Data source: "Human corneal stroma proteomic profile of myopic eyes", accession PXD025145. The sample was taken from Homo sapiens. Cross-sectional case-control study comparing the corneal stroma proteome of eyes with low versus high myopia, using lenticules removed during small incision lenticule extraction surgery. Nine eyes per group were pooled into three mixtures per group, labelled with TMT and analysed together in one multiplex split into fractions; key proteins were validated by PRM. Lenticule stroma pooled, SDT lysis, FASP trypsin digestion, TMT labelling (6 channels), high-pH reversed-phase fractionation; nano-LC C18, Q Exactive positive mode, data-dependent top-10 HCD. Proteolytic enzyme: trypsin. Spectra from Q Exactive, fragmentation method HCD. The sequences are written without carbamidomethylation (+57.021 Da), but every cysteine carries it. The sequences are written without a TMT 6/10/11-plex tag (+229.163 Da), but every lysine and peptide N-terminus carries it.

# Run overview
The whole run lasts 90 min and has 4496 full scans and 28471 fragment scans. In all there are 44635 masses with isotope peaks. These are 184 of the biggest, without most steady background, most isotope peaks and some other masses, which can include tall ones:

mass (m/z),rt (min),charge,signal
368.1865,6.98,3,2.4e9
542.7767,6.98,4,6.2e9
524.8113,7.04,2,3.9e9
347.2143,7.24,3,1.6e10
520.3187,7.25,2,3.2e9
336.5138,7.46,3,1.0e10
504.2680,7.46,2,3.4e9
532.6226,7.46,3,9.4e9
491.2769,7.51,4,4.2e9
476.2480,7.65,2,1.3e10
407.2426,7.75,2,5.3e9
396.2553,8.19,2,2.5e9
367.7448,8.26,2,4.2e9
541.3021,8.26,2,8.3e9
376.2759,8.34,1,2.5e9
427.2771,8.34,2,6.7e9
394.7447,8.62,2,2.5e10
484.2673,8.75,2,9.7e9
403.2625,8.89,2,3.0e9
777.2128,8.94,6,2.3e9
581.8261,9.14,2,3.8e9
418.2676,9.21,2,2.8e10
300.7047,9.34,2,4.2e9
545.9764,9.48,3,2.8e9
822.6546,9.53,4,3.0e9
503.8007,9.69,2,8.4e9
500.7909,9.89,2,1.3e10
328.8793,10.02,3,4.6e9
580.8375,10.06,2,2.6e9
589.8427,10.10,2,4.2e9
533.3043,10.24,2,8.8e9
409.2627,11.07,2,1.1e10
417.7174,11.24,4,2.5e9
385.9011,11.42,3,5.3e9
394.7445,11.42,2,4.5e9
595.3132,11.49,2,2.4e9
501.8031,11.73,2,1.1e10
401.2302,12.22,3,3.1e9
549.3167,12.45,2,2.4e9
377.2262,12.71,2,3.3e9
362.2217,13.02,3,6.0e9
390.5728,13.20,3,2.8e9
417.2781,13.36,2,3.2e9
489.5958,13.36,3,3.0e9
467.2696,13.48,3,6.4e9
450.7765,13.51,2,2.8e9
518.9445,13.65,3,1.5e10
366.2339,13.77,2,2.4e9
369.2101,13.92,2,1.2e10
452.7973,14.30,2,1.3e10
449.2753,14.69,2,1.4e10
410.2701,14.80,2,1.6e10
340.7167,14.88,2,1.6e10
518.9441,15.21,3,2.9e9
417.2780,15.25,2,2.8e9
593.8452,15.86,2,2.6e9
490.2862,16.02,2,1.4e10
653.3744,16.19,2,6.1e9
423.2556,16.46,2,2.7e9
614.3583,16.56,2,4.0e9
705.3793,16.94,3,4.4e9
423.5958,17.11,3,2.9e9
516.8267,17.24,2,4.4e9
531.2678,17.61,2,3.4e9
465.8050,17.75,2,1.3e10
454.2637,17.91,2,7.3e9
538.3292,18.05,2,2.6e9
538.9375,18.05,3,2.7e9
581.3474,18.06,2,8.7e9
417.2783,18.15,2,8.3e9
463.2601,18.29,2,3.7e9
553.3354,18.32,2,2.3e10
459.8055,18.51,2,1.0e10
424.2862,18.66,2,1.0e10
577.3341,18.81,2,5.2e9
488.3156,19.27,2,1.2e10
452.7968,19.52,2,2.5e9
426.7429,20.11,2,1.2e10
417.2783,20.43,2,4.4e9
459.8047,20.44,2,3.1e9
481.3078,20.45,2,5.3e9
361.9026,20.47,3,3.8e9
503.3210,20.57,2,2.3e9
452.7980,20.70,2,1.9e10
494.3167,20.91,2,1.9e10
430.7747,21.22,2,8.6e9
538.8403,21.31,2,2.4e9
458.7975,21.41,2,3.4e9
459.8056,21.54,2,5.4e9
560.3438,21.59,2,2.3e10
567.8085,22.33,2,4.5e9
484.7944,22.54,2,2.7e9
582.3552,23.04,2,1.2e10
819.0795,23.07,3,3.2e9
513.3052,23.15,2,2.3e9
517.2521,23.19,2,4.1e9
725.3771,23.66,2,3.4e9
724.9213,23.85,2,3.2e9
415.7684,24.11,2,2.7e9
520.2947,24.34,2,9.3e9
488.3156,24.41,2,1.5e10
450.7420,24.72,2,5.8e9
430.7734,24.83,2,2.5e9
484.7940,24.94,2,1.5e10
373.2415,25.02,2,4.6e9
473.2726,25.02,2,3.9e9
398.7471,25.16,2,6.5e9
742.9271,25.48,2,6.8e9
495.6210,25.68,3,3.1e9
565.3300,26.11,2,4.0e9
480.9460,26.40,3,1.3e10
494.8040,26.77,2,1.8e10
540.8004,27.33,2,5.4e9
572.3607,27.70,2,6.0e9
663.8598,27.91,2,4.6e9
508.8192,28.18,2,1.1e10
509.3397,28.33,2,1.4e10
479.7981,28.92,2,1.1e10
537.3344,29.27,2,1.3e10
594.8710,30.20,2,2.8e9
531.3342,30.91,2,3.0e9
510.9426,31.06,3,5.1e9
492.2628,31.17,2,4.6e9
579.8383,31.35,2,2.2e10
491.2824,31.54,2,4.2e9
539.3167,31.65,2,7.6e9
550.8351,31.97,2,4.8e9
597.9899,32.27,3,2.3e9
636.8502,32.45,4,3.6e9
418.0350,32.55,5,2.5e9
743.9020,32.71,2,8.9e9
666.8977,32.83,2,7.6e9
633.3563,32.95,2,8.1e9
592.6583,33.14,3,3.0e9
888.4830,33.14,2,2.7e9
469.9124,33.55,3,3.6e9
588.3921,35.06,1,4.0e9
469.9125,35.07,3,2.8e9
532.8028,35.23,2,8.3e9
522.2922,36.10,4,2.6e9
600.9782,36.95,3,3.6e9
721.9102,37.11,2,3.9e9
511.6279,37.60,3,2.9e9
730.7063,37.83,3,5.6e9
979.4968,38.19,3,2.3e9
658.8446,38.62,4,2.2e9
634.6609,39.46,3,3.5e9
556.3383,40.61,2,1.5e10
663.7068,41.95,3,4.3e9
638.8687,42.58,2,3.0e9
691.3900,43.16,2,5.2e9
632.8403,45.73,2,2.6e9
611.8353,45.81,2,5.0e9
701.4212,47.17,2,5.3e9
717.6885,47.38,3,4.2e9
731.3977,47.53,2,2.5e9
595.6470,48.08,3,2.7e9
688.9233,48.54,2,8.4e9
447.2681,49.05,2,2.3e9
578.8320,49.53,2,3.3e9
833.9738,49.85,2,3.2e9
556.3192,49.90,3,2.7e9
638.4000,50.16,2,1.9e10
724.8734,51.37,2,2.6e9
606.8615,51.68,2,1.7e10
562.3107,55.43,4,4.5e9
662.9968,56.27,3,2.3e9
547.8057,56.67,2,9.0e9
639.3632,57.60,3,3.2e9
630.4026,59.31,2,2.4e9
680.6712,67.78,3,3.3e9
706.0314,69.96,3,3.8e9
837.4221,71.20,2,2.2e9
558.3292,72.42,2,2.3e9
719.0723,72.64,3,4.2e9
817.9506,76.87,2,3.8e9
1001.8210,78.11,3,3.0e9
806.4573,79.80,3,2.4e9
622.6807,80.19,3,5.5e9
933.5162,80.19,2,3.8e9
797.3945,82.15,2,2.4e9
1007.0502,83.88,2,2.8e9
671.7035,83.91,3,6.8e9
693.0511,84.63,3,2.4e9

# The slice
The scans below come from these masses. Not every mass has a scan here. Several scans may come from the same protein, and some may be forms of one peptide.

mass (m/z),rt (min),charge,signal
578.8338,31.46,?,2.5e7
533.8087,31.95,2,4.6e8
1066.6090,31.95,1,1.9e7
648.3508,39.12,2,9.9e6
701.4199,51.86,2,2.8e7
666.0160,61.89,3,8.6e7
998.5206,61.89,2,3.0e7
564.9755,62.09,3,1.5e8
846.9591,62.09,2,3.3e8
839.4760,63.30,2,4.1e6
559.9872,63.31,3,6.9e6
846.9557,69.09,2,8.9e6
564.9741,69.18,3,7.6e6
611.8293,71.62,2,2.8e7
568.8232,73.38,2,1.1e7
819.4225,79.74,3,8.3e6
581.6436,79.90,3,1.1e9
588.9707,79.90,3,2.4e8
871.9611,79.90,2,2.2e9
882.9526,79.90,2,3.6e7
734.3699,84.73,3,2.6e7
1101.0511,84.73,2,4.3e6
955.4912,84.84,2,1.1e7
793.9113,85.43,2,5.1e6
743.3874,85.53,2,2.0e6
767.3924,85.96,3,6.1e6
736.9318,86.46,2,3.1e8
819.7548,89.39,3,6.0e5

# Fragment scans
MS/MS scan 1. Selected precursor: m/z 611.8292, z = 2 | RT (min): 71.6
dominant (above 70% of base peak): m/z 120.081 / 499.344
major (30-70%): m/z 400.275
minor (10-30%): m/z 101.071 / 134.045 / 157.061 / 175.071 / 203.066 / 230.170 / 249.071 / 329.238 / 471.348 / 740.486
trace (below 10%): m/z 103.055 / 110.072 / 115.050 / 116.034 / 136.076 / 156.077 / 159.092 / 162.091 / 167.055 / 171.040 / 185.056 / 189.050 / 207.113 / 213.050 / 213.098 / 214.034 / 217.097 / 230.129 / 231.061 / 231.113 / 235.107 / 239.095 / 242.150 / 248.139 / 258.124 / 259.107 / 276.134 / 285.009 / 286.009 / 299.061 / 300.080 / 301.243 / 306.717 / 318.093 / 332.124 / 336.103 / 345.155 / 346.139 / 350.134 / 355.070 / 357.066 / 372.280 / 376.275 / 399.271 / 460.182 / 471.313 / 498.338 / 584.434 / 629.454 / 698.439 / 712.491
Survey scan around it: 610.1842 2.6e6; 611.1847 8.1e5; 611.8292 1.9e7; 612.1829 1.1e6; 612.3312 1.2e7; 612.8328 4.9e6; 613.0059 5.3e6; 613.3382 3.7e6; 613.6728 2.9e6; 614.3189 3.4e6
Shortlist:
- VAVIQFSDD (prob. 99%)
Protein: Collagen alpha-3(VI) chain (COL6A3, P12111)
Matched peaks:
- 134.045: y1
- 249.071: y2
- 336.103: y3
- 329.238: b1
- 400.275: b2
- 499.344: b3
- 740.486: b5
- 116.034: y1-H2O
- 231.061: y2-H2O
- 318.093: y3-H2O
- 301.243: a1
- 372.280: a2
- 471.348: a3
- 712.491: a5
- 175.071: int SD-CO
- 185.056: int SD-H2O
- 203.066: int SD
- 207.113: int FS-CO
- 217.097: int FS-H2O
- 235.107: int FS
- 242.150: int IQ
- 248.139: int QF-CO
- 276.134: int QF
- 332.124: int FSD-H2O
- 350.134: int FSD
- 101.071: imm Q
- 120.081: imm F
- 230.170: cleaved tag

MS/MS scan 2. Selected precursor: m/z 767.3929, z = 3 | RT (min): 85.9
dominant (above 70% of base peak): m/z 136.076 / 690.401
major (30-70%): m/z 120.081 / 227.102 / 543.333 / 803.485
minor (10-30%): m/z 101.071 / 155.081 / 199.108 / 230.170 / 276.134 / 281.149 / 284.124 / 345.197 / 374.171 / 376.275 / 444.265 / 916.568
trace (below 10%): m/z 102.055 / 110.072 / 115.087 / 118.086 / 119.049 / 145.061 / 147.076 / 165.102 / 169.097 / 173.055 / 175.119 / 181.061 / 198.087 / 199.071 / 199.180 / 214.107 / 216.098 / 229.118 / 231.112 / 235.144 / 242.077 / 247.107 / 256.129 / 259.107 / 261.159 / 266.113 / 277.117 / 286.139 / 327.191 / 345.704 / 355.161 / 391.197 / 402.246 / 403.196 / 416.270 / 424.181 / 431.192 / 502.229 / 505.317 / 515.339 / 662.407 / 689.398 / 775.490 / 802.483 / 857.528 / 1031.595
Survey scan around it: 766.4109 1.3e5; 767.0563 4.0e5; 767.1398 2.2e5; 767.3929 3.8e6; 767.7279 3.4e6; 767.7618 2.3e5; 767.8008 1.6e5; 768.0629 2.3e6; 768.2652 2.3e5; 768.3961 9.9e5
Shortlist:
- DVVFLIDGSQSAGPEFQYV (prob. 99%)
Protein: Collagen alpha-3(VI) chain (COL6A3, P12111)
Matched peaks:
- 118.086: y1
- 281.149: y2
- 345.197: b1
- 444.265: b2
- 543.333: b3
- 690.401: b4
- 803.485: b5
- 916.568: b6
- 1031.595: b7
- 391.197: y3-H2O
- 416.270: a2
- 515.339: a3
- 662.407: a4
- 775.490: a5
- 145.061: int GS
- 155.081: int GP
- 173.055: int DG
- 198.087: int SQ-H2O
- 199.108: int PE-CO
- 216.098: int SQ
- 227.102: int PE
- 229.118: int ID
- 259.107: int EF-H2O
- 261.159: int FL
- 266.113: int GPE-H2O
- 276.134: int FQ
- 277.117: int EF
- 284.124: int GPE
- 286.139: int IDG
- 355.161: int AGPE
- 374.171: int PEF
- 431.192: int GPEF
- 502.229: int PEFQ
- 101.071: imm Q
- 102.055: imm E
- 120.081: imm F
- 136.076: imm Y
- 230.170: cleaved tag

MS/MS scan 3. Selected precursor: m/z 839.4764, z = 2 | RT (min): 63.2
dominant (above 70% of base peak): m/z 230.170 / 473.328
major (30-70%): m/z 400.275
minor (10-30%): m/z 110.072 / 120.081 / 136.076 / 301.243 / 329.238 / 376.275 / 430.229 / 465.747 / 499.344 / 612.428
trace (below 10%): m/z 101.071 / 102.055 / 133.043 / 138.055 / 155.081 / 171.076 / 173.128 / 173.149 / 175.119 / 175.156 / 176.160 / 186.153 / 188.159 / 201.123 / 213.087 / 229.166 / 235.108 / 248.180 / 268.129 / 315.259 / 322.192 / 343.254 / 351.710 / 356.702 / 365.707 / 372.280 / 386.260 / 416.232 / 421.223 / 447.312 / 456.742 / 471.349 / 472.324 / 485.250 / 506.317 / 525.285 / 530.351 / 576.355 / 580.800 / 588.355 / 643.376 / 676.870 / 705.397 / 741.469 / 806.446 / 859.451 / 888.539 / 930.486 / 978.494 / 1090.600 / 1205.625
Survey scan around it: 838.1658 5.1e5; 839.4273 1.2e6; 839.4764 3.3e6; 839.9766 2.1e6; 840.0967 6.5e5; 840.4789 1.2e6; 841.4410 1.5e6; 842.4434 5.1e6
Relative to scan 1, the neutral mass is about 455.29 Da heavier. Shared peaks include scan 1's b1, b2 and b3.
Shortlist:
- VAVIQ(+0.98)FSDDPK (prob. 99%)
Protein: Collagen alpha-3(VI) chain (COL6A3, P12111)
Matched peaks:
- 376.275: y1
- 473.328: y2
- 588.355: y3
- 329.238: b1
- 400.275: b2
- 499.344: b3
- 612.428: b4
- 741.469: b5
- 888.539: b6
- 1090.600: b8
- 1205.625: b9
- 301.243: a1
- 372.280: a2
- 471.349: a3
- 213.087: int DP
- 235.108: int FS
- 120.081: imm F
- 230.170: cleaved tag

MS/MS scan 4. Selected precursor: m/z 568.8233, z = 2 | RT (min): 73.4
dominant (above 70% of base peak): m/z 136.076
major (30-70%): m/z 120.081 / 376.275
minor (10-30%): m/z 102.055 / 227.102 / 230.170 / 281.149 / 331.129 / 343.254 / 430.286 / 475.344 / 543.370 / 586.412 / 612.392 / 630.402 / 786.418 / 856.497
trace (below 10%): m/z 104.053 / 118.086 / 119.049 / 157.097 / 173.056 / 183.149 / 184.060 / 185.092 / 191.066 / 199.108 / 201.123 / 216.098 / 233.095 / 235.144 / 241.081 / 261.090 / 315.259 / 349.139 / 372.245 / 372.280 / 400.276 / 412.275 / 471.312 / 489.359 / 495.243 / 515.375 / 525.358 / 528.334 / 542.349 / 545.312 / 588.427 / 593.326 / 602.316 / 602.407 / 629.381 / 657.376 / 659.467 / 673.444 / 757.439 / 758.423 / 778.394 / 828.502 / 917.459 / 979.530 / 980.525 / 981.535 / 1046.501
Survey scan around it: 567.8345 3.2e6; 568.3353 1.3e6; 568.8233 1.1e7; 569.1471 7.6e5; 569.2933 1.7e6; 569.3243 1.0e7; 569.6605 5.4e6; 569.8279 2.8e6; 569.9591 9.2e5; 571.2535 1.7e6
Shortlist:
- ISLSPEYV (prob. 99%)
Protein: Collagen alpha-3(VI) chain (COL6A3, P12111)
Matched peaks:
- 118.086: y1
- 281.149: y2
- 343.254: b1
- 430.286: b2
- 543.370: b3
- 630.402: b4
- 856.497: b6
- 412.275: b2-H2O
- 525.358: b3-H2O
- 612.392: b4-H2O
- 315.259: a1
- 515.375: a3
- 602.407: a4
- 828.502: a6
- 102.055: imm E
- 136.076: imm Y
- 230.170: cleaved tag

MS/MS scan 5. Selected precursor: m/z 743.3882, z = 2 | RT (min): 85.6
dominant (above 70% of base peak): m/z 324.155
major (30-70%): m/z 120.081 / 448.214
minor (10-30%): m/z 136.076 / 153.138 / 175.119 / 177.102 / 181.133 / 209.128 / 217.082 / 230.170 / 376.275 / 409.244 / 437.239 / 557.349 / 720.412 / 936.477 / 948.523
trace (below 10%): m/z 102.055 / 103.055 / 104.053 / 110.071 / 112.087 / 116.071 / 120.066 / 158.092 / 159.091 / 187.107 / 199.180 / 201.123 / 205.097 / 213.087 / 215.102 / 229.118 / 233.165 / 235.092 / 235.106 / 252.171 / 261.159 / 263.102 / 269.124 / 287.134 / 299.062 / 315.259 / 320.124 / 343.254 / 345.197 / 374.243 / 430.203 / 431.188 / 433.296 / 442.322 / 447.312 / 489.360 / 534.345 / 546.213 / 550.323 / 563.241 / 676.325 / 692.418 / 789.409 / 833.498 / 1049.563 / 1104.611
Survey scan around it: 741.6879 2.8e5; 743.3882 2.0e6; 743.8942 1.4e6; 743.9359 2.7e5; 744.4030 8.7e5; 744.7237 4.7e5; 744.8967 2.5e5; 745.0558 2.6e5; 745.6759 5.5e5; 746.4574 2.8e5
Shortlist:
- LVDYLDVGFDT (prob. 99%)
Protein: Collagen alpha-3(VI) chain (COL6A3, P12111)
Matched peaks:
- 120.066: y1
- 235.092: y2
- 343.254: b1
- 442.322: b2
- 557.349: b3
- 720.412: b4
- 833.498: b5
- 948.523: b6
- 1104.611: b8
- 102.055: y1-H2O
- 217.082: y2-H2O
- 315.259: a1
- 692.418: a4
- 320.124: int GFD
- 120.081: imm F
- 136.076: imm Y
- 230.170: cleaved tag

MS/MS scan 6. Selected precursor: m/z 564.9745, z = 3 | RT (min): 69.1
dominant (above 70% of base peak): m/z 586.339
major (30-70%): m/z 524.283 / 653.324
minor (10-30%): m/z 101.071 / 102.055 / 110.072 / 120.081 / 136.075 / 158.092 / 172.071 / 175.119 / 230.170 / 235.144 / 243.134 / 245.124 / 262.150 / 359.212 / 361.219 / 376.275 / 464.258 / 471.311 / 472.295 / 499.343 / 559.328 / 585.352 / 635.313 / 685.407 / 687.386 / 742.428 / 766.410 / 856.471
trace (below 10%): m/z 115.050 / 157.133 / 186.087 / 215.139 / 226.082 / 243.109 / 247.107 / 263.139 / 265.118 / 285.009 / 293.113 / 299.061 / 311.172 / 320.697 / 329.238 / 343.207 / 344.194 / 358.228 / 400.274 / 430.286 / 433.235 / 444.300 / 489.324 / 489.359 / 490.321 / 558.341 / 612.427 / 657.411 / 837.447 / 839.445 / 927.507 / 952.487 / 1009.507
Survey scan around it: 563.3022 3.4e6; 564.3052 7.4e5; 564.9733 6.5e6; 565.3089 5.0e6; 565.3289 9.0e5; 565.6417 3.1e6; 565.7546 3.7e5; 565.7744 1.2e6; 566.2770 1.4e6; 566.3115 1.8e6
Shortlist:
- QIN(+0.98)VGNALEYVSR (prob. 65%)
- Q(+0.98)INVGNALEYVSR (prob. 35%)
Protein: Collagen alpha-3(VI) chain (COL6A3, P12111)
Matched peaks, assuming the first:
- 175.119: y1
- 262.150: y2
- 361.219: y3
- 524.283: y4
- 653.324: y5
- 766.410: y6
- 837.447: y7
- 358.228: b1
- 471.311: b2
- 586.339: b3
- 685.407: b4
- 742.428: b5
- 856.471: b6
- 927.507: b7
- 158.092: y1-NH3
- 245.124: y2-NH3
- 343.207: y3-H2O
- 344.194: y3-NH3
- 635.313: y5-H2O
- 839.445: b6-NH3
- 558.341: a3
- 657.411: a4
- 172.071: int GN
- 186.087: int NA
- 215.139: int LE-CO
- 235.144: int YV-CO
- 243.109: int GNA
- 243.134: int LE
- 263.139: int YV
- 265.118: int EY-CO
- 293.113: int EY
- 101.071: imm Q
- 102.055: imm E
- 136.075: imm Y
- 230.170: cleaved tag

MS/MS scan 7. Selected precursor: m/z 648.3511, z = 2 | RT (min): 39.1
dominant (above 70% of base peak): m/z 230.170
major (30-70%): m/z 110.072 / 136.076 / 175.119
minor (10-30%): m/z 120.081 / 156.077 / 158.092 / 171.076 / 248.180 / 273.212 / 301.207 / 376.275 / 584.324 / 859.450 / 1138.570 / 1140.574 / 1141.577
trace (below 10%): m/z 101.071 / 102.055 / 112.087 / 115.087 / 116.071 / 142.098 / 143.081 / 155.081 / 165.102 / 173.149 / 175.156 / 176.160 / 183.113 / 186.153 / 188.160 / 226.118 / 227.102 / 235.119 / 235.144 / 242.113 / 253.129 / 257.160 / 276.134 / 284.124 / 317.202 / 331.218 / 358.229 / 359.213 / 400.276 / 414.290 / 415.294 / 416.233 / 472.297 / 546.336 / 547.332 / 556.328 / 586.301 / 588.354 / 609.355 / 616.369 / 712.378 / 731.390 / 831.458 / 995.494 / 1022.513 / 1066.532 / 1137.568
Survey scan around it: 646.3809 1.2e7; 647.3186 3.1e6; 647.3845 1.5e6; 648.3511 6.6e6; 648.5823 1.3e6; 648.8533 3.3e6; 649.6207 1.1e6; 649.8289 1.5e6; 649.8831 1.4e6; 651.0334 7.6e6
Shortlist:
- AGPEFQYVR (prob. 99%)
Protein: Collagen alpha-3(VI) chain (COL6A3, P12111)
Matched peaks:
- 175.119: y1
- 712.378: y5
- 995.494: y8
- 301.207: b1
- 358.229: b2
- 584.324: b4
- 731.390: b5
- 859.450: b6
- 1022.513: b7
- 158.092: y1-NH3
- 257.160: y2-NH3
- 273.212: a1
- 556.328: a4
- 831.458: a6
- 284.124: int GPE
- 101.071: imm Q
- 102.055: imm E
- 112.087: imm R-NH3
- 120.081: imm F
- 136.076: imm Y
- 230.170: cleaved tag

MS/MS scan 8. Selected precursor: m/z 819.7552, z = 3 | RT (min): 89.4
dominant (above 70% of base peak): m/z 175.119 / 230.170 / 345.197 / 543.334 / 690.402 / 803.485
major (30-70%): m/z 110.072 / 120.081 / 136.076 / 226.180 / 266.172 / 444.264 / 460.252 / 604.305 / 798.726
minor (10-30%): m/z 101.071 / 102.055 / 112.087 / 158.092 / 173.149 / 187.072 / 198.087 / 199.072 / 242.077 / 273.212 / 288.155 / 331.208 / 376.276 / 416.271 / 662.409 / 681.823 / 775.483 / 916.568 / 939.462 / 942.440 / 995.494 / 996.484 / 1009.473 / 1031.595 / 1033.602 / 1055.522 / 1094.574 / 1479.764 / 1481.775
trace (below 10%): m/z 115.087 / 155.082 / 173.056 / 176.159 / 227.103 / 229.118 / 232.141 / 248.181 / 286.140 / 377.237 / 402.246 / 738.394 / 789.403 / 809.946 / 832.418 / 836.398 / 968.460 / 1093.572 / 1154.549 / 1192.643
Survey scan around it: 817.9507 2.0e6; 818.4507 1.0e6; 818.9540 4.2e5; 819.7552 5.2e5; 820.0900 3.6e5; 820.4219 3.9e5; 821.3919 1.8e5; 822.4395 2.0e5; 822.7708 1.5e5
Against scan 2, the neutral mass is about 157.09 Da heavier. Recurring here: that scan's b1, b2, b3, b4, b5, b6 and b7.
Shortlist:
- DVVFLIDGSQSAGPEFQ(+0.98)YVR (prob. 90%)
Protein: Collagen alpha-3(VI) chain (COL6A3, P12111)
Matched peaks:
- 175.119: y1
- 939.462: y7
- 996.484: y8
- 1154.549: y10
- 345.197: b1
- 444.264: b2
- 543.334: b3
- 690.402: b4
- 803.485: b5
- 916.568: b6
- 1031.595: b7
- 158.092: y1-NH3
- 416.271: a2
- 662.409: a4
- 155.082: int GP
- 173.056: int DG
- 227.103: int PE
- 229.118: int ID
- 286.140: int IDG
- 101.071: imm Q
- 102.055: imm E
- 112.087: imm R-NH3
- 120.081: imm F
- 136.076: imm Y
- 230.170: cleaved tag

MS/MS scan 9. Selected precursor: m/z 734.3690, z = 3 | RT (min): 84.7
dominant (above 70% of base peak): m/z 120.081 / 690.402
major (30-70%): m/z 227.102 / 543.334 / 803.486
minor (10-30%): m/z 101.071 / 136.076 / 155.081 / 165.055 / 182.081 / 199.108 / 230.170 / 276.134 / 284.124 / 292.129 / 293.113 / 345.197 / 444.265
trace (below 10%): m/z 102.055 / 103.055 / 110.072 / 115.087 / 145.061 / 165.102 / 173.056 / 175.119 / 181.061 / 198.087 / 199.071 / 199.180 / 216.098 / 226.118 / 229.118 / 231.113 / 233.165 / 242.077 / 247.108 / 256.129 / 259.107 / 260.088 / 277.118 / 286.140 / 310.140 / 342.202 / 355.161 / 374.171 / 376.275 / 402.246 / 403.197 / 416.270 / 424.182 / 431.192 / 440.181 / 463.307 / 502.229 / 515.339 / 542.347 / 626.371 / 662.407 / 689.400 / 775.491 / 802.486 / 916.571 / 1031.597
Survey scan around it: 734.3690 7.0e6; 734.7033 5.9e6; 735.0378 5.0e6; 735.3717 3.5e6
Compared with scan 2, this peptide measures about 99.07 Da lighter. The peaks in common include scan 2's b1, b2, b3, b4, b5, b6 and b7. Shifted by that mass: that scan's y2 to 182.081 (y1 here).
Shortlist:
- DVVFLIDGSQSAGPEFQY (prob. 99%)
Protein: Collagen alpha-3(VI) chain (COL6A3, P12111)
Matched peaks:
- 182.081: y1
- 310.140: y2
- 345.197: b1
- 444.265: b2
- 543.334: b3
- 690.402: b4
- 803.486: b5
- 916.571: b6
- 1031.597: b7
- 292.129: y2-H2O
- 293.113: y2-NH3
- 440.181: y3-NH3
- 416.270: a2
- 515.339: a3
- 662.407: a4
- 775.491: a5
- 145.061: int GS
- 155.081: int GP
- 173.056: int DG
- 198.087: int SQ-H2O
- 199.108: int PE-CO
- 216.098: int SQ
- 226.118: int AGP
- 227.102: int PE
- 229.118: int ID
- 242.077: int DGS-H2O
- 259.107: int EF-H2O
- 260.088: int DGS
- 276.134: int FQ
- 277.118: int EF
- 284.124: int GPE
- 286.140: int IDG
- 342.202: int LID
- 355.161: int AGPE
- 374.171: int PEF
- 431.192: int GPEF
- 502.229: int PEFQ
- 101.071: imm Q
- 102.055: imm E
- 120.081: imm F
- 136.076: imm Y
- 230.170: cleaved tag

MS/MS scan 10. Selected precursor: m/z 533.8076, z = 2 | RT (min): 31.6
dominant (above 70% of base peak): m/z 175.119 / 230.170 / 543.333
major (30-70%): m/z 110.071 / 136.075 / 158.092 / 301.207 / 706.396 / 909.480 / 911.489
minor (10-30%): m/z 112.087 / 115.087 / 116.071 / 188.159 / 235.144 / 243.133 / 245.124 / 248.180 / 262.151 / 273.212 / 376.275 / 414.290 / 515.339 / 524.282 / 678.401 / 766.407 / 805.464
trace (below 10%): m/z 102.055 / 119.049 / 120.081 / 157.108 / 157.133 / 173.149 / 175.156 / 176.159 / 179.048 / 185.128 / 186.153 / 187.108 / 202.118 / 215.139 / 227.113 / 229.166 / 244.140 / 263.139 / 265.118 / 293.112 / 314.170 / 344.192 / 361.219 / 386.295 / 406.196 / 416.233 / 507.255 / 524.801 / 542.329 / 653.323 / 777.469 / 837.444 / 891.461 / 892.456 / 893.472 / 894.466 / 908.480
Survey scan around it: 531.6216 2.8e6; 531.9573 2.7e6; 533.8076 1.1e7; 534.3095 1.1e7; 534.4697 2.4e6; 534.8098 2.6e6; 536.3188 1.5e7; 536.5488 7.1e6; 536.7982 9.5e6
Shortlist:
- ALEYVSR (prob. 99%)
Protein: Collagen alpha-3(VI) chain (COL6A3, P12111)
Matched peaks:
- 175.119: y1
- 262.151: y2
- 361.219: y3
- 524.282: y4
- 653.323: y5
- 766.407: y6
- 301.207: b1
- 414.290: b2
- 543.333: b3
- 706.396: b4
- 805.464: b5
- 157.108: y1-H2O
- 158.092: y1-NH3
- 244.140: y2-H2O
- 245.124: y2-NH3
- 344.192: y3-NH3
- 507.255: y4-NH3
- 273.212: a1
- 386.295: a2
- 515.339: a3
- 678.401: a4
- 777.469: a5
- 524.801: p-H2O^2
- 187.108: int VS
- 215.139: int LE-CO
- 235.144: int YV-CO
- 243.133: int LE
- 263.139: int YV
- 265.118: int EY-CO
- 293.112: int EY
- 406.196: int LEY
- 102.055: imm E
- 112.087: imm R-NH3
- 136.075: imm Y
- 230.170: cleaved tag

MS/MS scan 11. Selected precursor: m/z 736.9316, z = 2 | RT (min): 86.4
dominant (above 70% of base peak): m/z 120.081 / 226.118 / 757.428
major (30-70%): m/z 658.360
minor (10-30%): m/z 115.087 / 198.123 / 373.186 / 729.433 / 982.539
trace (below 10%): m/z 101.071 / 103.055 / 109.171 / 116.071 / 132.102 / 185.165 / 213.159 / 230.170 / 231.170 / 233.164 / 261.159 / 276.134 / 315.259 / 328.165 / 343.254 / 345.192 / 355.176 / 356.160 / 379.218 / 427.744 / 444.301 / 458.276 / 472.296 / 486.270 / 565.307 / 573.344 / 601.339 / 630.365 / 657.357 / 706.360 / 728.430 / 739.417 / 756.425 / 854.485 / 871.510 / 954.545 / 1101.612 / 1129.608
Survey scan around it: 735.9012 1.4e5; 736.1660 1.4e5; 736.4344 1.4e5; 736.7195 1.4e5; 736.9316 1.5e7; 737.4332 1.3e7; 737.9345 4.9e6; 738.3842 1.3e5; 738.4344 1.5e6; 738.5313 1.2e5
Shortlist:
- IEEGVPQFLVL (prob. 99%)
Protein: Collagen alpha-3(VI) chain (COL6A3, P12111)
Matched peaks:
- 132.102: y1
- 231.170: y2
- 343.254: b1
- 472.296: b2
- 601.339: b3
- 658.360: b4
- 757.428: b5
- 854.485: b6
- 982.539: b7
- 1129.608: b8
- 213.159: y2-H2O
- 739.417: b5-H2O
- 315.259: a1
- 444.301: a2
- 573.344: a3
- 630.365: a4
- 729.433: a5
- 954.545: a7
- 1101.612: a8
- 198.123: int PQ-CO
- 226.118: int PQ
- 233.164: int FL-CO
- 261.159: int FL
- 276.134: int QF
- 373.186: int PQF
- 486.270: int PQFL
- 101.071: imm Q
- 120.081: imm F
- 230.170: cleaved tag

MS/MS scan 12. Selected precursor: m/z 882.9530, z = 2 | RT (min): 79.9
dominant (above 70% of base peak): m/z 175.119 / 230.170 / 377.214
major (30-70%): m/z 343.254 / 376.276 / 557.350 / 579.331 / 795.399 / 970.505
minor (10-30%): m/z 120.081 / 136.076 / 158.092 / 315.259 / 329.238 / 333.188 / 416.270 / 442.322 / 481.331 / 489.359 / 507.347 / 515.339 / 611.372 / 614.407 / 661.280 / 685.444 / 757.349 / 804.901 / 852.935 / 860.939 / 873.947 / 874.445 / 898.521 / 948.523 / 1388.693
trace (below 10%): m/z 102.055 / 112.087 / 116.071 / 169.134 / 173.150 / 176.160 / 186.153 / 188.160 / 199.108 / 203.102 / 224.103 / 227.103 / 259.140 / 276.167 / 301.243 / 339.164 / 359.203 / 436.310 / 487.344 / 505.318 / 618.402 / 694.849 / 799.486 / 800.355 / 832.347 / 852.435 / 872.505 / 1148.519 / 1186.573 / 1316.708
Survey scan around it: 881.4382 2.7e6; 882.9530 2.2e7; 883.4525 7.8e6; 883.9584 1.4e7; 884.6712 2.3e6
Against scan 5, this peptide measures about 279.13 Da heavier. Shared peaks include scan 5's b1, b2 and b3.
Shortlist:
- LVDYLDVGFDTTR, carrying a sodium ion in place of a proton (+21.982 Da) at an undetermined site (prob. 90%)
Protein: Collagen alpha-3(VI) chain (COL6A3, P12111)
Matched peaks:
- 175.119: y1
- 276.167: y2
- 377.214: y3
- 795.399: y7
- 343.254: b1
- 442.322: b2
- 557.350: b3
- 970.505: b6
- 1388.693: b10
- 158.092: y1-NH3
- 259.140: y2-NH3
- 359.203: y3-H2O
- 315.259: a1
- 873.947: p-H2O^2
- 874.445: p-NH3^2
- 203.102: int TT
- 112.087: imm R-NH3
- 120.081: imm F
- 136.076: imm Y
- 230.170: cleaved tag

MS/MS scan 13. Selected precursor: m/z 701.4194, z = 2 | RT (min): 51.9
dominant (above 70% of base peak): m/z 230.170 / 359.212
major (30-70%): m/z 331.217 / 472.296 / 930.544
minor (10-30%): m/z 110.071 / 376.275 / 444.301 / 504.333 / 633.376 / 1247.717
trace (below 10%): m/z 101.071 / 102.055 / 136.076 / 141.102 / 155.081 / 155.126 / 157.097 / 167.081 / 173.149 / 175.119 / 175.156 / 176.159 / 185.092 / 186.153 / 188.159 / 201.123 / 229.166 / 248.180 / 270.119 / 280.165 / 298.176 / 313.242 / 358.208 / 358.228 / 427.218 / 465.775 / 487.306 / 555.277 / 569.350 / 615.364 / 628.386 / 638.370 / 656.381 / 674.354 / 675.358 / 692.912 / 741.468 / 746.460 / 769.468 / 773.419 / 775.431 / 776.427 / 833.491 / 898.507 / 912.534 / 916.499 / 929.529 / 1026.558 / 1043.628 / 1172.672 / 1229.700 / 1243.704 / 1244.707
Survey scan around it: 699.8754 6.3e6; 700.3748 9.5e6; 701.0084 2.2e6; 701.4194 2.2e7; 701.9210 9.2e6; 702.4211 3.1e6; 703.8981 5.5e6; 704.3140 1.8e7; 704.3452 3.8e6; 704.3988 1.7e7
Shortlist:
- ELPSLEQK (prob. 99%)
Protein: Collagen alpha-3(VI) chain (COL6A3, P12111)
Matched peaks:
- 376.275: y1
- 504.333: y2
- 633.376: y3
- 746.460: y4
- 833.491: y5
- 930.544: y6
- 465.775: y6^2
- 1043.628: y7
- 359.212: b1
- 472.296: b2
- 569.350: b3
- 656.381: b4
- 769.468: b5
- 898.507: b6
- 1026.558: b7
- 487.306: y2-NH3
- 615.364: y3-H2O
- 912.534: y6-H2O
- 638.370: b4-H2O
- 331.217: a1
- 444.301: a2
- 628.386: a4
- 741.468: a5
- 692.912: p-NH3^2
- 157.097: int PS-CO
- 167.081: int PS-H2O
- 185.092: int PS
- 201.123: int SL
- 280.165: int LPS-H2O
- 298.176: int LPS
- 427.218: int PSLE
- 555.277: int PSLEQ
- 101.071: imm Q
- 102.055: imm E
- 230.170: cleaved tag

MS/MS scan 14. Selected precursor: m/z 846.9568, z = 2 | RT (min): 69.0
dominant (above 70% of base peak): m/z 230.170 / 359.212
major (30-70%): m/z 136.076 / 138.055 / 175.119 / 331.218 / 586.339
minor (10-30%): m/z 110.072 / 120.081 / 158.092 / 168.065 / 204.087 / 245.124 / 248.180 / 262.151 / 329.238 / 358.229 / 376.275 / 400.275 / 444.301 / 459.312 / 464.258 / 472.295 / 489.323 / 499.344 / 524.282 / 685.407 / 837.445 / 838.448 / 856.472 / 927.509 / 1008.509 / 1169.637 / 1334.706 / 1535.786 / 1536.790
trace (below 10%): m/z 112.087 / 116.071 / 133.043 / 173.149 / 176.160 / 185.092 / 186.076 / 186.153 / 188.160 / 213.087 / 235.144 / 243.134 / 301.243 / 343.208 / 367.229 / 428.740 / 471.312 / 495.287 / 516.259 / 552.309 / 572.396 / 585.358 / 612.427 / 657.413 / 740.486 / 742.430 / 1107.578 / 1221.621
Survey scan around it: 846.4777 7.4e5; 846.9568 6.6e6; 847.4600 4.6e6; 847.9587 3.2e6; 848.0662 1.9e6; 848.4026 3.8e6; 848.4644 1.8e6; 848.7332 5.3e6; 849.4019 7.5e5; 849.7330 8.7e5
Against scan 10, this peptide measures about 626.30 Da heavier. Recurring here: scan 10's y1, y2 and y4. Shifted by that mass: that scan's b1 to 927.509 (b7 here), b3 to 1169.637 (b9 here).
Shortlist:
- Q(+0.98)INVGNALEYVSR (prob. 99%)
Protein: Collagen alpha-3(VI) chain (COL6A3, P12111)
Matched peaks:
- 175.119: y1
- 262.151: y2
- 524.282: y4
- 837.445: y7
- 1008.509: y9
- 1107.578: y10
- 1221.621: y11
- 1334.706: y12
- 359.212: b1
- 472.295: b2
- 586.339: b3
- 685.407: b4
- 742.430: b5
- 856.472: b6
- 927.509: b7
- 1169.637: b9
- 158.092: y1-NH3
- 245.124: y2-NH3
- 343.208: y3-H2O
- 331.218: a1
- 444.301: a2
- 657.413: a4
- 838.448: p-NH3^2
- 243.134: int LE
- 112.087: imm R-NH3
- 136.076: imm Y
- 230.170: cleaved tag

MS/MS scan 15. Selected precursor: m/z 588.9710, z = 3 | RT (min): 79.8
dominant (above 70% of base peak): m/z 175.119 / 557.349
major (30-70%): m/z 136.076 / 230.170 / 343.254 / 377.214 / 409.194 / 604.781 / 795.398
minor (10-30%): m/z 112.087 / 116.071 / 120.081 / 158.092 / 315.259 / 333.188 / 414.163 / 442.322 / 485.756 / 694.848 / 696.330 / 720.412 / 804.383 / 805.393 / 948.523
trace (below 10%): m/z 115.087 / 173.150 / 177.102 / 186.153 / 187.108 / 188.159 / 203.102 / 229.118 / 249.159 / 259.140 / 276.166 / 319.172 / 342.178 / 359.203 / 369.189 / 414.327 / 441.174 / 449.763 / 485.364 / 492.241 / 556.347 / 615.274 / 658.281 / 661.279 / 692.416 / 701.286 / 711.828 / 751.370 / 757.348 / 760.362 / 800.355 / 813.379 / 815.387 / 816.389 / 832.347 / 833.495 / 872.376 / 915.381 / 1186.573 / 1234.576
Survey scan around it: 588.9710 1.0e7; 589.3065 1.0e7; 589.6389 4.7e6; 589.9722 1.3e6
The same neutral mass as scan 12, at another charge and at about the same time. Shared peaks include that scan's b1, b2, b3, y1, y2, y3 and y7.
Shortlist:
- LVDYLDVGFDTTR with a sodium ion in place of a proton (+21.982 Da); the site is not settled (prob. 90%)
Protein: Collagen alpha-3(VI) chain (COL6A3, P12111)
Matched peaks:
- 175.119: y1
- 276.166: y2
- 377.214: y3
- 492.241: y4
- 696.330: y6
- 795.398: y7
- 604.781: y10^2
- 711.828: y12^2
- 343.254: b1
- 442.322: b2
- 557.349: b3
- 720.412: b4
- 833.495: b5
- 158.092: y1-NH3
- 259.140: y2-NH3
- 359.203: y3-H2O
- 915.381: y8-NH3
- 315.259: a1
- 414.327: a2
- 692.416: a4
- 203.102: int TT
- 414.163: int YLD(+21.98)
- 441.174: int D(+21.98)VGF
- 112.087: imm R-NH3
- 120.081: imm F
- 136.076: imm Y
- 230.170: cleaved tag

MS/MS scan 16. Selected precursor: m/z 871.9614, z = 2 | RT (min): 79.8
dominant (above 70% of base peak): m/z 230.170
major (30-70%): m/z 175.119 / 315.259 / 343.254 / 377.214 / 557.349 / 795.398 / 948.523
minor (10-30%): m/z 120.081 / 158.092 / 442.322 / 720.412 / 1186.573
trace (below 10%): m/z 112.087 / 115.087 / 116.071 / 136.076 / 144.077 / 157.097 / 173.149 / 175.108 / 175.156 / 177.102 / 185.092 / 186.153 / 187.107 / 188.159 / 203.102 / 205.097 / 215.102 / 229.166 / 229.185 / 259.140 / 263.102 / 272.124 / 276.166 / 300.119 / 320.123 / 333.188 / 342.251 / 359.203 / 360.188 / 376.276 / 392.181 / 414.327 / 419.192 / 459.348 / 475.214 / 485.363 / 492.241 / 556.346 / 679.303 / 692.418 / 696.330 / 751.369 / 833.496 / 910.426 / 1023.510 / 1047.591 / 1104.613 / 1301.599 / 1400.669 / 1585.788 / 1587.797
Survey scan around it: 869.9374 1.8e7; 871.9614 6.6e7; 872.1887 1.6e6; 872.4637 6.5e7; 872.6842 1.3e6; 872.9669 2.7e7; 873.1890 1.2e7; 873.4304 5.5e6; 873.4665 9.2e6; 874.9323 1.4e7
Against scan 15, the neutral mass is about 21.98 Da lighter. Shared peaks include scan 15's b4, b5, y1, y2, y3, y4, y6 and y7.
Shortlist:
- LVDYLDVGFDTTR (prob. 99%)
Protein: Collagen alpha-3(VI) chain (COL6A3, P12111)
Matched peaks:
- 175.119: y1
- 276.166: y2
- 377.214: y3
- 492.241: y4
- 696.330: y6
- 795.398: y7
- 910.426: y8
- 1023.510: y9
- 1186.573: y10
- 1301.599: y11
- 1400.669: y12
- 343.254: b1
- 442.322: b2
- 557.349: b3
- 720.412: b4
- 833.496: b5
- 948.523: b6
- 1047.591: b7
- 1104.613: b8
- 158.092: y1-NH3
- 259.140: y2-NH3
- 359.203: y3-H2O
- 360.188: y3-NH3
- 475.214: y4-NH3
- 679.303: y6-NH3
- 315.259: a1
- 414.327: a2
- 692.418: a4
- 157.097: int VG
- 175.108: int TT-CO
- 177.102: int GF-CO
- 185.092: int TT-H2O
- 187.107: int VD-CO
- 203.102: int TT
- 205.097: int GF
- 215.102: int VD
- 263.102: int FD
- 272.124: int DVG
- 320.123: int GFD
- 392.181: int DYL
- 419.192: int DVGF
- 112.087: imm R-NH3
- 120.081: imm F
- 136.076: imm Y
- 230.170: cleaved tag

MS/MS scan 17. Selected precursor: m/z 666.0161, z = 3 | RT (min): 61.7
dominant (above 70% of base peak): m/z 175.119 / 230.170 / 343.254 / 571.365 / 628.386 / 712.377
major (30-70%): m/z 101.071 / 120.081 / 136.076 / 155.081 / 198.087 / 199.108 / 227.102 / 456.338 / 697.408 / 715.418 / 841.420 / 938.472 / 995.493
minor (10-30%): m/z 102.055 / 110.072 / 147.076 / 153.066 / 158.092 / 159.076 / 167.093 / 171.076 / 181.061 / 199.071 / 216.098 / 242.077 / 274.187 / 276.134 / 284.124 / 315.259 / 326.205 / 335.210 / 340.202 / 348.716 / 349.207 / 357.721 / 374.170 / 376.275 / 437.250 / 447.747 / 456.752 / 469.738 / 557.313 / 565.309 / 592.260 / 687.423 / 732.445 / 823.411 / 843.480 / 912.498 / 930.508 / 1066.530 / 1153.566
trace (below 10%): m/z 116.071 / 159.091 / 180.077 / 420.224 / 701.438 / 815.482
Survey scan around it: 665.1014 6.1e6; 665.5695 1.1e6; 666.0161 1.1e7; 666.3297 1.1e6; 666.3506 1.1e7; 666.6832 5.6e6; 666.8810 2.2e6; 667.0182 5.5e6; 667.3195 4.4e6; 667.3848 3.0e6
Against scan 7, the neutral mass is about 700.34 Da heavier. The peaks in common include scan 7's y1, y5 and y8.
Shortlist:
- LIDGSQSAGPEFQYVR (prob. 99%)
Protein: Collagen alpha-3(VI) chain (COL6A3, P12111)
Matched peaks:
- 175.119: y1
- 274.187: y2
- 437.250: y3
- 565.309: y4
- 712.377: y5
- 841.420: y6
- 938.472: y7
- 469.738: y7^2
- 995.493: y8
- 1066.530: y9
- 1153.566: y10
- 343.254: b1
- 456.338: b2
- 571.365: b3
- 628.386: b4
- 715.418: b5
- 843.480: b6
- 930.508: b7
- 158.092: y1-NH3
- 420.224: y3-NH3
- 823.411: y6-H2O
- 697.408: b5-H2O
- 912.498: b7-H2O
- 315.259: a1
- 687.423: a5
- 815.482: a6
- 155.081: int GP
- 159.076: int SA
- 198.087: int SQ-H2O
- 199.108: int PE-CO
- 216.098: int SQ
- 227.102: int PE
- 276.134: int FQ
- 284.124: int GPE
- 374.170: int PEF
- 101.071: imm Q
- 102.055: imm E
- 120.081: imm F
- 136.076: imm Y
- 230.170: cleaved tag

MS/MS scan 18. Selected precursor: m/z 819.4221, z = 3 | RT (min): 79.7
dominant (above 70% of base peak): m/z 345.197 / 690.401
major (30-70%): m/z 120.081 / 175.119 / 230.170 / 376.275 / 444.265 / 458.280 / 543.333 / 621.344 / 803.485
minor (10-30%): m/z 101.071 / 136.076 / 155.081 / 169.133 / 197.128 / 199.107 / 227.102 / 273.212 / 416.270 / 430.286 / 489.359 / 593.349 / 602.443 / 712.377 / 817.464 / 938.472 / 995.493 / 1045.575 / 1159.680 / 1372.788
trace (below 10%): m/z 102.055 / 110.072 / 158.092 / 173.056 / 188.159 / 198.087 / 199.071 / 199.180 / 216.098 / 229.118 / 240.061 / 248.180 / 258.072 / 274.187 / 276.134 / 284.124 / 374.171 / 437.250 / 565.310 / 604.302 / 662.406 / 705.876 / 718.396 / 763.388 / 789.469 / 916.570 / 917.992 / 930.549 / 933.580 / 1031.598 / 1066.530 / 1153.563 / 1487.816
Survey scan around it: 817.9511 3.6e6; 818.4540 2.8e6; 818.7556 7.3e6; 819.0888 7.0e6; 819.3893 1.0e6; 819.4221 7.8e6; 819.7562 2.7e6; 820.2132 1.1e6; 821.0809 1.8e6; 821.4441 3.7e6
Compared with scan 8, this peptide measures about 1.00 Da lighter. Shared peaks include that scan's b1, b2, b3, b4, b5, b6, b7 and y1. Moved by the same mass: scan 8's y7 to 938.472, y8 to 995.493, y10 to 1153.563.
Shortlist:
- DVVFLIDGSQSAGPEFQYVR (prob. 90%)
Protein: Collagen alpha-3(VI) chain (COL6A3, P12111)
Matched peaks:
- 175.119: y1
- 274.187: y2
- 437.250: y3
- 565.310: y4
- 712.377: y5
- 938.472: y7
- 995.493: y8
- 1066.530: y9
- 1153.563: y10
- 345.197: b1
- 444.265: b2
- 543.333: b3
- 690.401: b4
- 803.485: b5
- 916.570: b6
- 1031.598: b7
- 158.092: y1-NH3
- 416.270: a2
- 662.406: a4
- 155.081: int GP
- 173.056: int DG
- 198.087: int SQ-H2O
- 199.107: int PE-CO
- 216.098: int SQ
- 227.102: int PE
- 229.118: int ID
- 276.134: int FQ
- 284.124: int GPE
- 374.171: int PEF
- 101.071: imm Q
- 102.055: imm E
- 120.081: imm F
- 136.076: imm Y
- 230.170: cleaved tag

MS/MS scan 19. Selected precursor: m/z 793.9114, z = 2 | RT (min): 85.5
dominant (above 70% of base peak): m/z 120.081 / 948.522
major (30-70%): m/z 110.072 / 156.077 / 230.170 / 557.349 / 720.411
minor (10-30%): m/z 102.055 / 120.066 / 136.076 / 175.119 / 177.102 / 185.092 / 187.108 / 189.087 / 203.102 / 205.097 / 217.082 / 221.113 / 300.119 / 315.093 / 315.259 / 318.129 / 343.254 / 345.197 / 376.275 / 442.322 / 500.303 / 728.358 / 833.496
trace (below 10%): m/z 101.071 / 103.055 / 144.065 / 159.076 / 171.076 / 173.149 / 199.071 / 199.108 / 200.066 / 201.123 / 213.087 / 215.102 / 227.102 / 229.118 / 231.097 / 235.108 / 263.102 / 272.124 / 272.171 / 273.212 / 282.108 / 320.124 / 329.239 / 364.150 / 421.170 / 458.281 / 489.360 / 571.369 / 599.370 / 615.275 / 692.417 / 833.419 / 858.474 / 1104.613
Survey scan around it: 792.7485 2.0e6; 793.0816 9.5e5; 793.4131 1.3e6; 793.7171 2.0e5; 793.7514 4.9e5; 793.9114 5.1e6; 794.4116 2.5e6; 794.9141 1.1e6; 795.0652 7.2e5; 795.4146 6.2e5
Against scan 5, this peptide measures about 101.05 Da heavier. Shared peaks include scan 5's b1, b2, b3, b4, b5, b6, b8 and y1.
Shortlist:
- LVDYLDVGFDTT (prob. 99%)
Protein: Collagen alpha-3(VI) chain (COL6A3, P12111)
Matched peaks:
- 120.066: y1
- 221.113: y2
- 343.254: b1
- 442.322: b2
- 557.349: b3
- 720.411: b4
- 833.496: b5
- 948.522: b6
- 1104.613: b8
- 102.055: y1-H2O
- 203.102: y2-H2O
- 318.129: y3-H2O
- 315.259: a1
- 692.417: a4
- 177.102: int GF-CO
- 187.108: int VD-CO
- 189.087: int DT-CO
- 199.071: int DT-H2O
- 201.123: int LD-CO
- 205.097: int GF
- 215.102: int VD
- 217.082: int DT
- 229.118: int LD
- 235.108: int FD-CO
- 263.102: int FD
- 272.124: int DVG
- 320.124: int GFD
- 364.150: int FDT
- 421.170: int GFDT
- 120.081: imm F
- 136.076: imm Y
- 230.170: cleaved tag

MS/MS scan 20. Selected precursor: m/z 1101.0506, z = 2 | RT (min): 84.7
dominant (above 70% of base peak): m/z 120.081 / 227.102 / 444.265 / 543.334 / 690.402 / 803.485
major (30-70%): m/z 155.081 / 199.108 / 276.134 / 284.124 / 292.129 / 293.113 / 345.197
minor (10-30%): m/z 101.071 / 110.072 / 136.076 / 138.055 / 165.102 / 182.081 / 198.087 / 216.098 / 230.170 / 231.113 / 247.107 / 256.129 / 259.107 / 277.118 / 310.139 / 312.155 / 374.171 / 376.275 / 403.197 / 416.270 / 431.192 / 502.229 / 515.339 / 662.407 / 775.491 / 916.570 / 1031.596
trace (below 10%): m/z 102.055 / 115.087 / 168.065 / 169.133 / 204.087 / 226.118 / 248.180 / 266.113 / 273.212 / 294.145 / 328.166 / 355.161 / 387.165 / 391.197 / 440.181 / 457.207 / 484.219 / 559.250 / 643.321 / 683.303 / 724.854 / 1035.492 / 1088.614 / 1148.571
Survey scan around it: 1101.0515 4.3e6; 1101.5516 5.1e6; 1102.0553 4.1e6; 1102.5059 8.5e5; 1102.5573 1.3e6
Same neutral mass as scan 9, at another charge and at about the same time. Recurring here: scan 9's b2, b3, b4, b5, b6, b7, y1 and y2.
Shortlist:
- DVVFLIDGSQSAGPEFQY (prob. 99%)
Protein: Collagen alpha-3(VI) chain (COL6A3, P12111)
Matched peaks:
- 182.081: y1
- 310.139: y2
- 457.207: y3
- 683.303: y5
- 345.197: b1
- 444.265: b2
- 543.334: b3
- 690.402: b4
- 803.485: b5
- 916.570: b6
- 1031.596: b7
- 1088.614: b8
- 292.129: y2-H2O
- 293.113: y2-NH3
- 440.181: y3-NH3
- 416.270: a2
- 515.339: a3
- 662.407: a4
- 775.491: a5
- 155.081: int GP
- 198.087: int SQ-H2O
- 199.108: int PE-CO
- 216.098: int SQ
- 226.118: int AGP
- 227.102: int PE
- 259.107: int EF-H2O
- 266.113: int GPE-H2O
- 276.134: int FQ
- 277.118: int EF
- 284.124: int GPE
- 355.161: int AGPE
- 374.171: int PEF
- 431.192: int GPEF
- 502.229: int PEFQ
- 101.071: imm Q
- 102.055: imm E
- 120.081: imm F
- 136.076: imm Y
- 230.170: cleaved tag

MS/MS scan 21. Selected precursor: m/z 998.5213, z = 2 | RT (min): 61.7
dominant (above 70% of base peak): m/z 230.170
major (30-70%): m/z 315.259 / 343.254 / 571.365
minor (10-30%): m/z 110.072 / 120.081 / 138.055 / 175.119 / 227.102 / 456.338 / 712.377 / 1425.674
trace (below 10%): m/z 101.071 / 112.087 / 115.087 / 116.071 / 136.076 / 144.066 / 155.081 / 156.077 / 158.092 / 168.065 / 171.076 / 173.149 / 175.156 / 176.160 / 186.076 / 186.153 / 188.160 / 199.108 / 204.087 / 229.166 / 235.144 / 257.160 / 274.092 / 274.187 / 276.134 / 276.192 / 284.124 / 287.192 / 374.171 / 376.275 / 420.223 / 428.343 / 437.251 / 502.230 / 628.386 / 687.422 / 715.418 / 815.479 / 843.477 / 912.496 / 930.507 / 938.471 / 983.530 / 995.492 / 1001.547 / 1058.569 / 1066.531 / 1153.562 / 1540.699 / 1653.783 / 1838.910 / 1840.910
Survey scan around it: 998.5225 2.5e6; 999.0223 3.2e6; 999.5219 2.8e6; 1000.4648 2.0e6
Same neutral mass as scan 17, in a different charge state and at about the same time. Shared peaks include that scan's y1, y2, y3, y5, y7, y8, y9 and y10.
Shortlist:
- LIDGSQSAGPEFQYVR (prob. 99%)
Protein: Collagen alpha-3(VI) chain (COL6A3, P12111)
Matched peaks:
- 175.119: y1
- 274.187: y2
- 437.251: y3
- 712.377: y5
- 938.471: y7
- 995.492: y8
- 1066.531: y9
- 1153.562: y10
- 1425.674: y13
- 1540.699: y14
- 1653.783: y15
- 343.254: b1
- 456.338: b2
- 571.365: b3
- 628.386: b4
- 715.418: b5
- 843.477: b6
- 930.507: b7
- 1001.547: b8
- 1058.569: b9
- 158.092: y1-NH3
- 257.160: y2-NH3
- 420.223: y3-NH3
- 912.496: b7-H2O
- 983.530: b8-H2O
- 315.259: a1
- 428.343: a2
- 687.422: a5
- 815.479: a6
- 155.081: int GP
- 199.108: int PE-CO
- 227.102: int PE
- 276.134: int FQ
- 284.124: int GPE
- 374.171: int PEF
- 502.230: int PEFQ
- 101.071: imm Q
- 112.087: imm R-NH3
- 120.081: imm F
- 136.076: imm Y
- 230.170: cleaved tag

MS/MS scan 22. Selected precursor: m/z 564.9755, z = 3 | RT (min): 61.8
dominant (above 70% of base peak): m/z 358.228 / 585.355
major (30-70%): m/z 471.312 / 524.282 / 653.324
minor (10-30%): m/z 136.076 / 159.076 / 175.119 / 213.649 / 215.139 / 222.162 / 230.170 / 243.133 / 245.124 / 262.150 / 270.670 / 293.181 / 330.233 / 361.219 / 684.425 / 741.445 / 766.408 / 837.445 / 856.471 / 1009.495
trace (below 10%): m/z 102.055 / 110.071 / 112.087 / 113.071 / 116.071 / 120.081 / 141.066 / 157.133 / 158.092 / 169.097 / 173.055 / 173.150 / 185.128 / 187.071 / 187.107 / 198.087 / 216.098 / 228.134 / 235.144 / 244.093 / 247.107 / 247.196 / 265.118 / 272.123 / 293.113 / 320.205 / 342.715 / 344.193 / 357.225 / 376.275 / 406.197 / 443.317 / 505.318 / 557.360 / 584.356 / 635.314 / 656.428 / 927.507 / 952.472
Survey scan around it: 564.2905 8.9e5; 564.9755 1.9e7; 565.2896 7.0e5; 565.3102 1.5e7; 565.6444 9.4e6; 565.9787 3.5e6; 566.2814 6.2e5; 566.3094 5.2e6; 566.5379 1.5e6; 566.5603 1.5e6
Same neutral mass as scan 14, at another charge, but 7 min earlier. A modification may sit on another residue here, which would move the fragments between the two sites. Recurring here: that scan's b6, b7, y1, y2, y4 and y7.
Shortlist:
- QINVGN(+0.98)ALEYVSR (prob. 99%)
Protein: Collagen alpha-3(VI) chain (COL6A3, P12111)
Matched peaks:
- 175.119: y1
- 262.150: y2
- 361.219: y3
- 524.282: y4
- 653.324: y5
- 766.408: y6
- 837.445: y7
- 952.472: y8
- 1009.495: y9
- 358.228: b1
- 471.312: b2
- 585.355: b3
- 684.425: b4
- 741.445: b5
- 856.471: b6
- 927.507: b7
- 158.092: y1-NH3
- 245.124: y2-NH3
- 344.193: y3-NH3
- 635.314: y5-H2O
- 330.233: a1
- 443.317: a2
- 557.360: a3
- 656.428: a4
- 157.133: int AL-CO
- 159.076: int N(+0.98)A-CO
- 169.097: int VS-H2O
- 173.055: int GN(+0.98)
- 185.128: int AL
- 187.071: int N(+0.98)A
- 187.107: int VS
- 215.139: int LE-CO
- 228.134: int IN
- 243.133: int LE
- 244.093: int GN(+0.98)A
- 265.118: int EY-CO
- 272.123: int VGN(+0.98)
- 293.113: int EY
- 406.197: int LEY
- 102.055: imm E
- 112.087: imm R-NH3
- 136.076: imm Y
- 230.170: cleaved tag

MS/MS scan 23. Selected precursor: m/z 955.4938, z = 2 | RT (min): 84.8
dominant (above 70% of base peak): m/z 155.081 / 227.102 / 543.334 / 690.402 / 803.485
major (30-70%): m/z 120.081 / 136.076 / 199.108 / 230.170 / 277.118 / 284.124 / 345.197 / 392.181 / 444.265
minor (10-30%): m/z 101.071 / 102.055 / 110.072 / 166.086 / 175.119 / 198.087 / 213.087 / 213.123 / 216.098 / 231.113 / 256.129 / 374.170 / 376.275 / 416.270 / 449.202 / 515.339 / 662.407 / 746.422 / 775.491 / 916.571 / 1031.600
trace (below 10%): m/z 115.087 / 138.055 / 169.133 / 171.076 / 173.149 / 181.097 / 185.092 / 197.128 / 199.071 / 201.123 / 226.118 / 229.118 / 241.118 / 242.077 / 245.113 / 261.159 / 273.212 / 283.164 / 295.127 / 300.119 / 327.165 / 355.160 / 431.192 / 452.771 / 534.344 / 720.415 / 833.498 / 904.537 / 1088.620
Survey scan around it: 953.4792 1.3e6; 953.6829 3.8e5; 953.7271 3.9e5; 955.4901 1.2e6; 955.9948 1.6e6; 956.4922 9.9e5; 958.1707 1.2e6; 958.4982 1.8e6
Against scan 9, the neutral mass is about 291.11 Da lighter. The peaks in common include scan 9's b1, b2, b3, b4, b5, b6 and b7.
Shortlist:
- DVVFLIDGSQSAGPEF (prob. 99%)
Protein: Collagen alpha-3(VI) chain (COL6A3, P12111)
Matched peaks:
- 166.086: y1
- 295.127: y2
- 392.181: y3
- 449.202: y4
- 345.197: b1
- 444.265: b2
- 543.334: b3
- 690.402: b4
- 803.485: b5
- 916.571: b6
- 1031.600: b7
- 1088.620: b8
- 277.118: y2-H2O
- 374.170: y3-H2O
- 431.192: y4-H2O
- 416.270: a2
- 515.339: a3
- 662.407: a4
- 775.491: a5
- 155.081: int GP
- 198.087: int SQ-H2O
- 199.108: int PE-CO
- 201.123: int ID-CO
- 216.098: int SQ
- 226.118: int AGP
- 227.102: int PE
- 229.118: int ID
- 261.159: int FL
- 284.124: int GPE
- 355.160: int AGPE
- 101.071: imm Q
- 102.055: imm E
- 120.081: imm F
- 230.170: cleaved tag

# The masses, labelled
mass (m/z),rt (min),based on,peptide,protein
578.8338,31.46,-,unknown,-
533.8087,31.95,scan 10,ALEYVSR,COL6A3
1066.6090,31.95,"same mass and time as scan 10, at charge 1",ALEYVSR,COL6A3
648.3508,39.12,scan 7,AGPEFQYVR,COL6A3
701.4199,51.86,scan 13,ELPSLEQK,COL6A3
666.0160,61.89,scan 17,LIDGSQSAGPEFQYVR,COL6A3
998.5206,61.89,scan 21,LIDGSQSAGPEFQYVR,COL6A3
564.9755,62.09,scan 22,QINVGN(+0.98)ALEYVSR,COL6A3
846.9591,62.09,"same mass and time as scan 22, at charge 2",QINVGN(+0.98)ALEYVSR,COL6A3
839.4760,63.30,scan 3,VAVIQ(+0.98)FSDDPK,COL6A3
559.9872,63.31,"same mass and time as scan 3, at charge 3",VAVIQ(+0.98)FSDDPK,COL6A3
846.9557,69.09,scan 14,Q(+0.98)INVGNALEYVSR,COL6A3
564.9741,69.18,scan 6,QIN(+0.98)VGNALEYVSR (site uncertain),COL6A3
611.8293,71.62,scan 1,VAVIQFSDD,COL6A3
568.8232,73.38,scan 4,ISLSPEYV,COL6A3
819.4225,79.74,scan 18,DVVFLIDGSQSAGPEFQYVR,COL6A3
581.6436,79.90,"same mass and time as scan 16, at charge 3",LVDYLDVGFDTTR,COL6A3
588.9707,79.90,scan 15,LVDYLDVGFDTTR with a sodium ion in place of a proton (+21.982 Da) (unlocalised),COL6A3
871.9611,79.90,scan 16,LVDYLDVGFDTTR,COL6A3
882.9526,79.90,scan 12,"LVDYLDVGFDTTR plus a sodium ion in place of a proton (+21.982 Da), site not determined",COL6A3
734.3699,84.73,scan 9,DVVFLIDGSQSAGPEFQY,COL6A3
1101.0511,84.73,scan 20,DVVFLIDGSQSAGPEFQY,COL6A3
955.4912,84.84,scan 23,DVVFLIDGSQSAGPEF,COL6A3
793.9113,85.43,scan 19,LVDYLDVGFDTT,COL6A3
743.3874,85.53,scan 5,LVDYLDVGFDT,COL6A3
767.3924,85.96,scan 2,DVVFLIDGSQSAGPEFQYV,COL6A3
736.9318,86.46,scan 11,IEEGVPQFLVL,COL6A3
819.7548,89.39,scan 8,DVVFLIDGSQSAGPEFQ(+0.98)YVR,COL6A3

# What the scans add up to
- Scans 1, 2, 3, 4, 5, 6, 7, 8, 9, 10, 11, 12, 13, 14, 15, 16, 17, 18, 19, 20, 21, 22 and 23: 16 peptides of Collagen alpha-3(VI) chain (COL6A3, P12111). These scans cover residues 1233-1252, 1258-1281, 1309-1321, 1332-1342, 1381-1388 and 1396-1403 of its 3177 residues.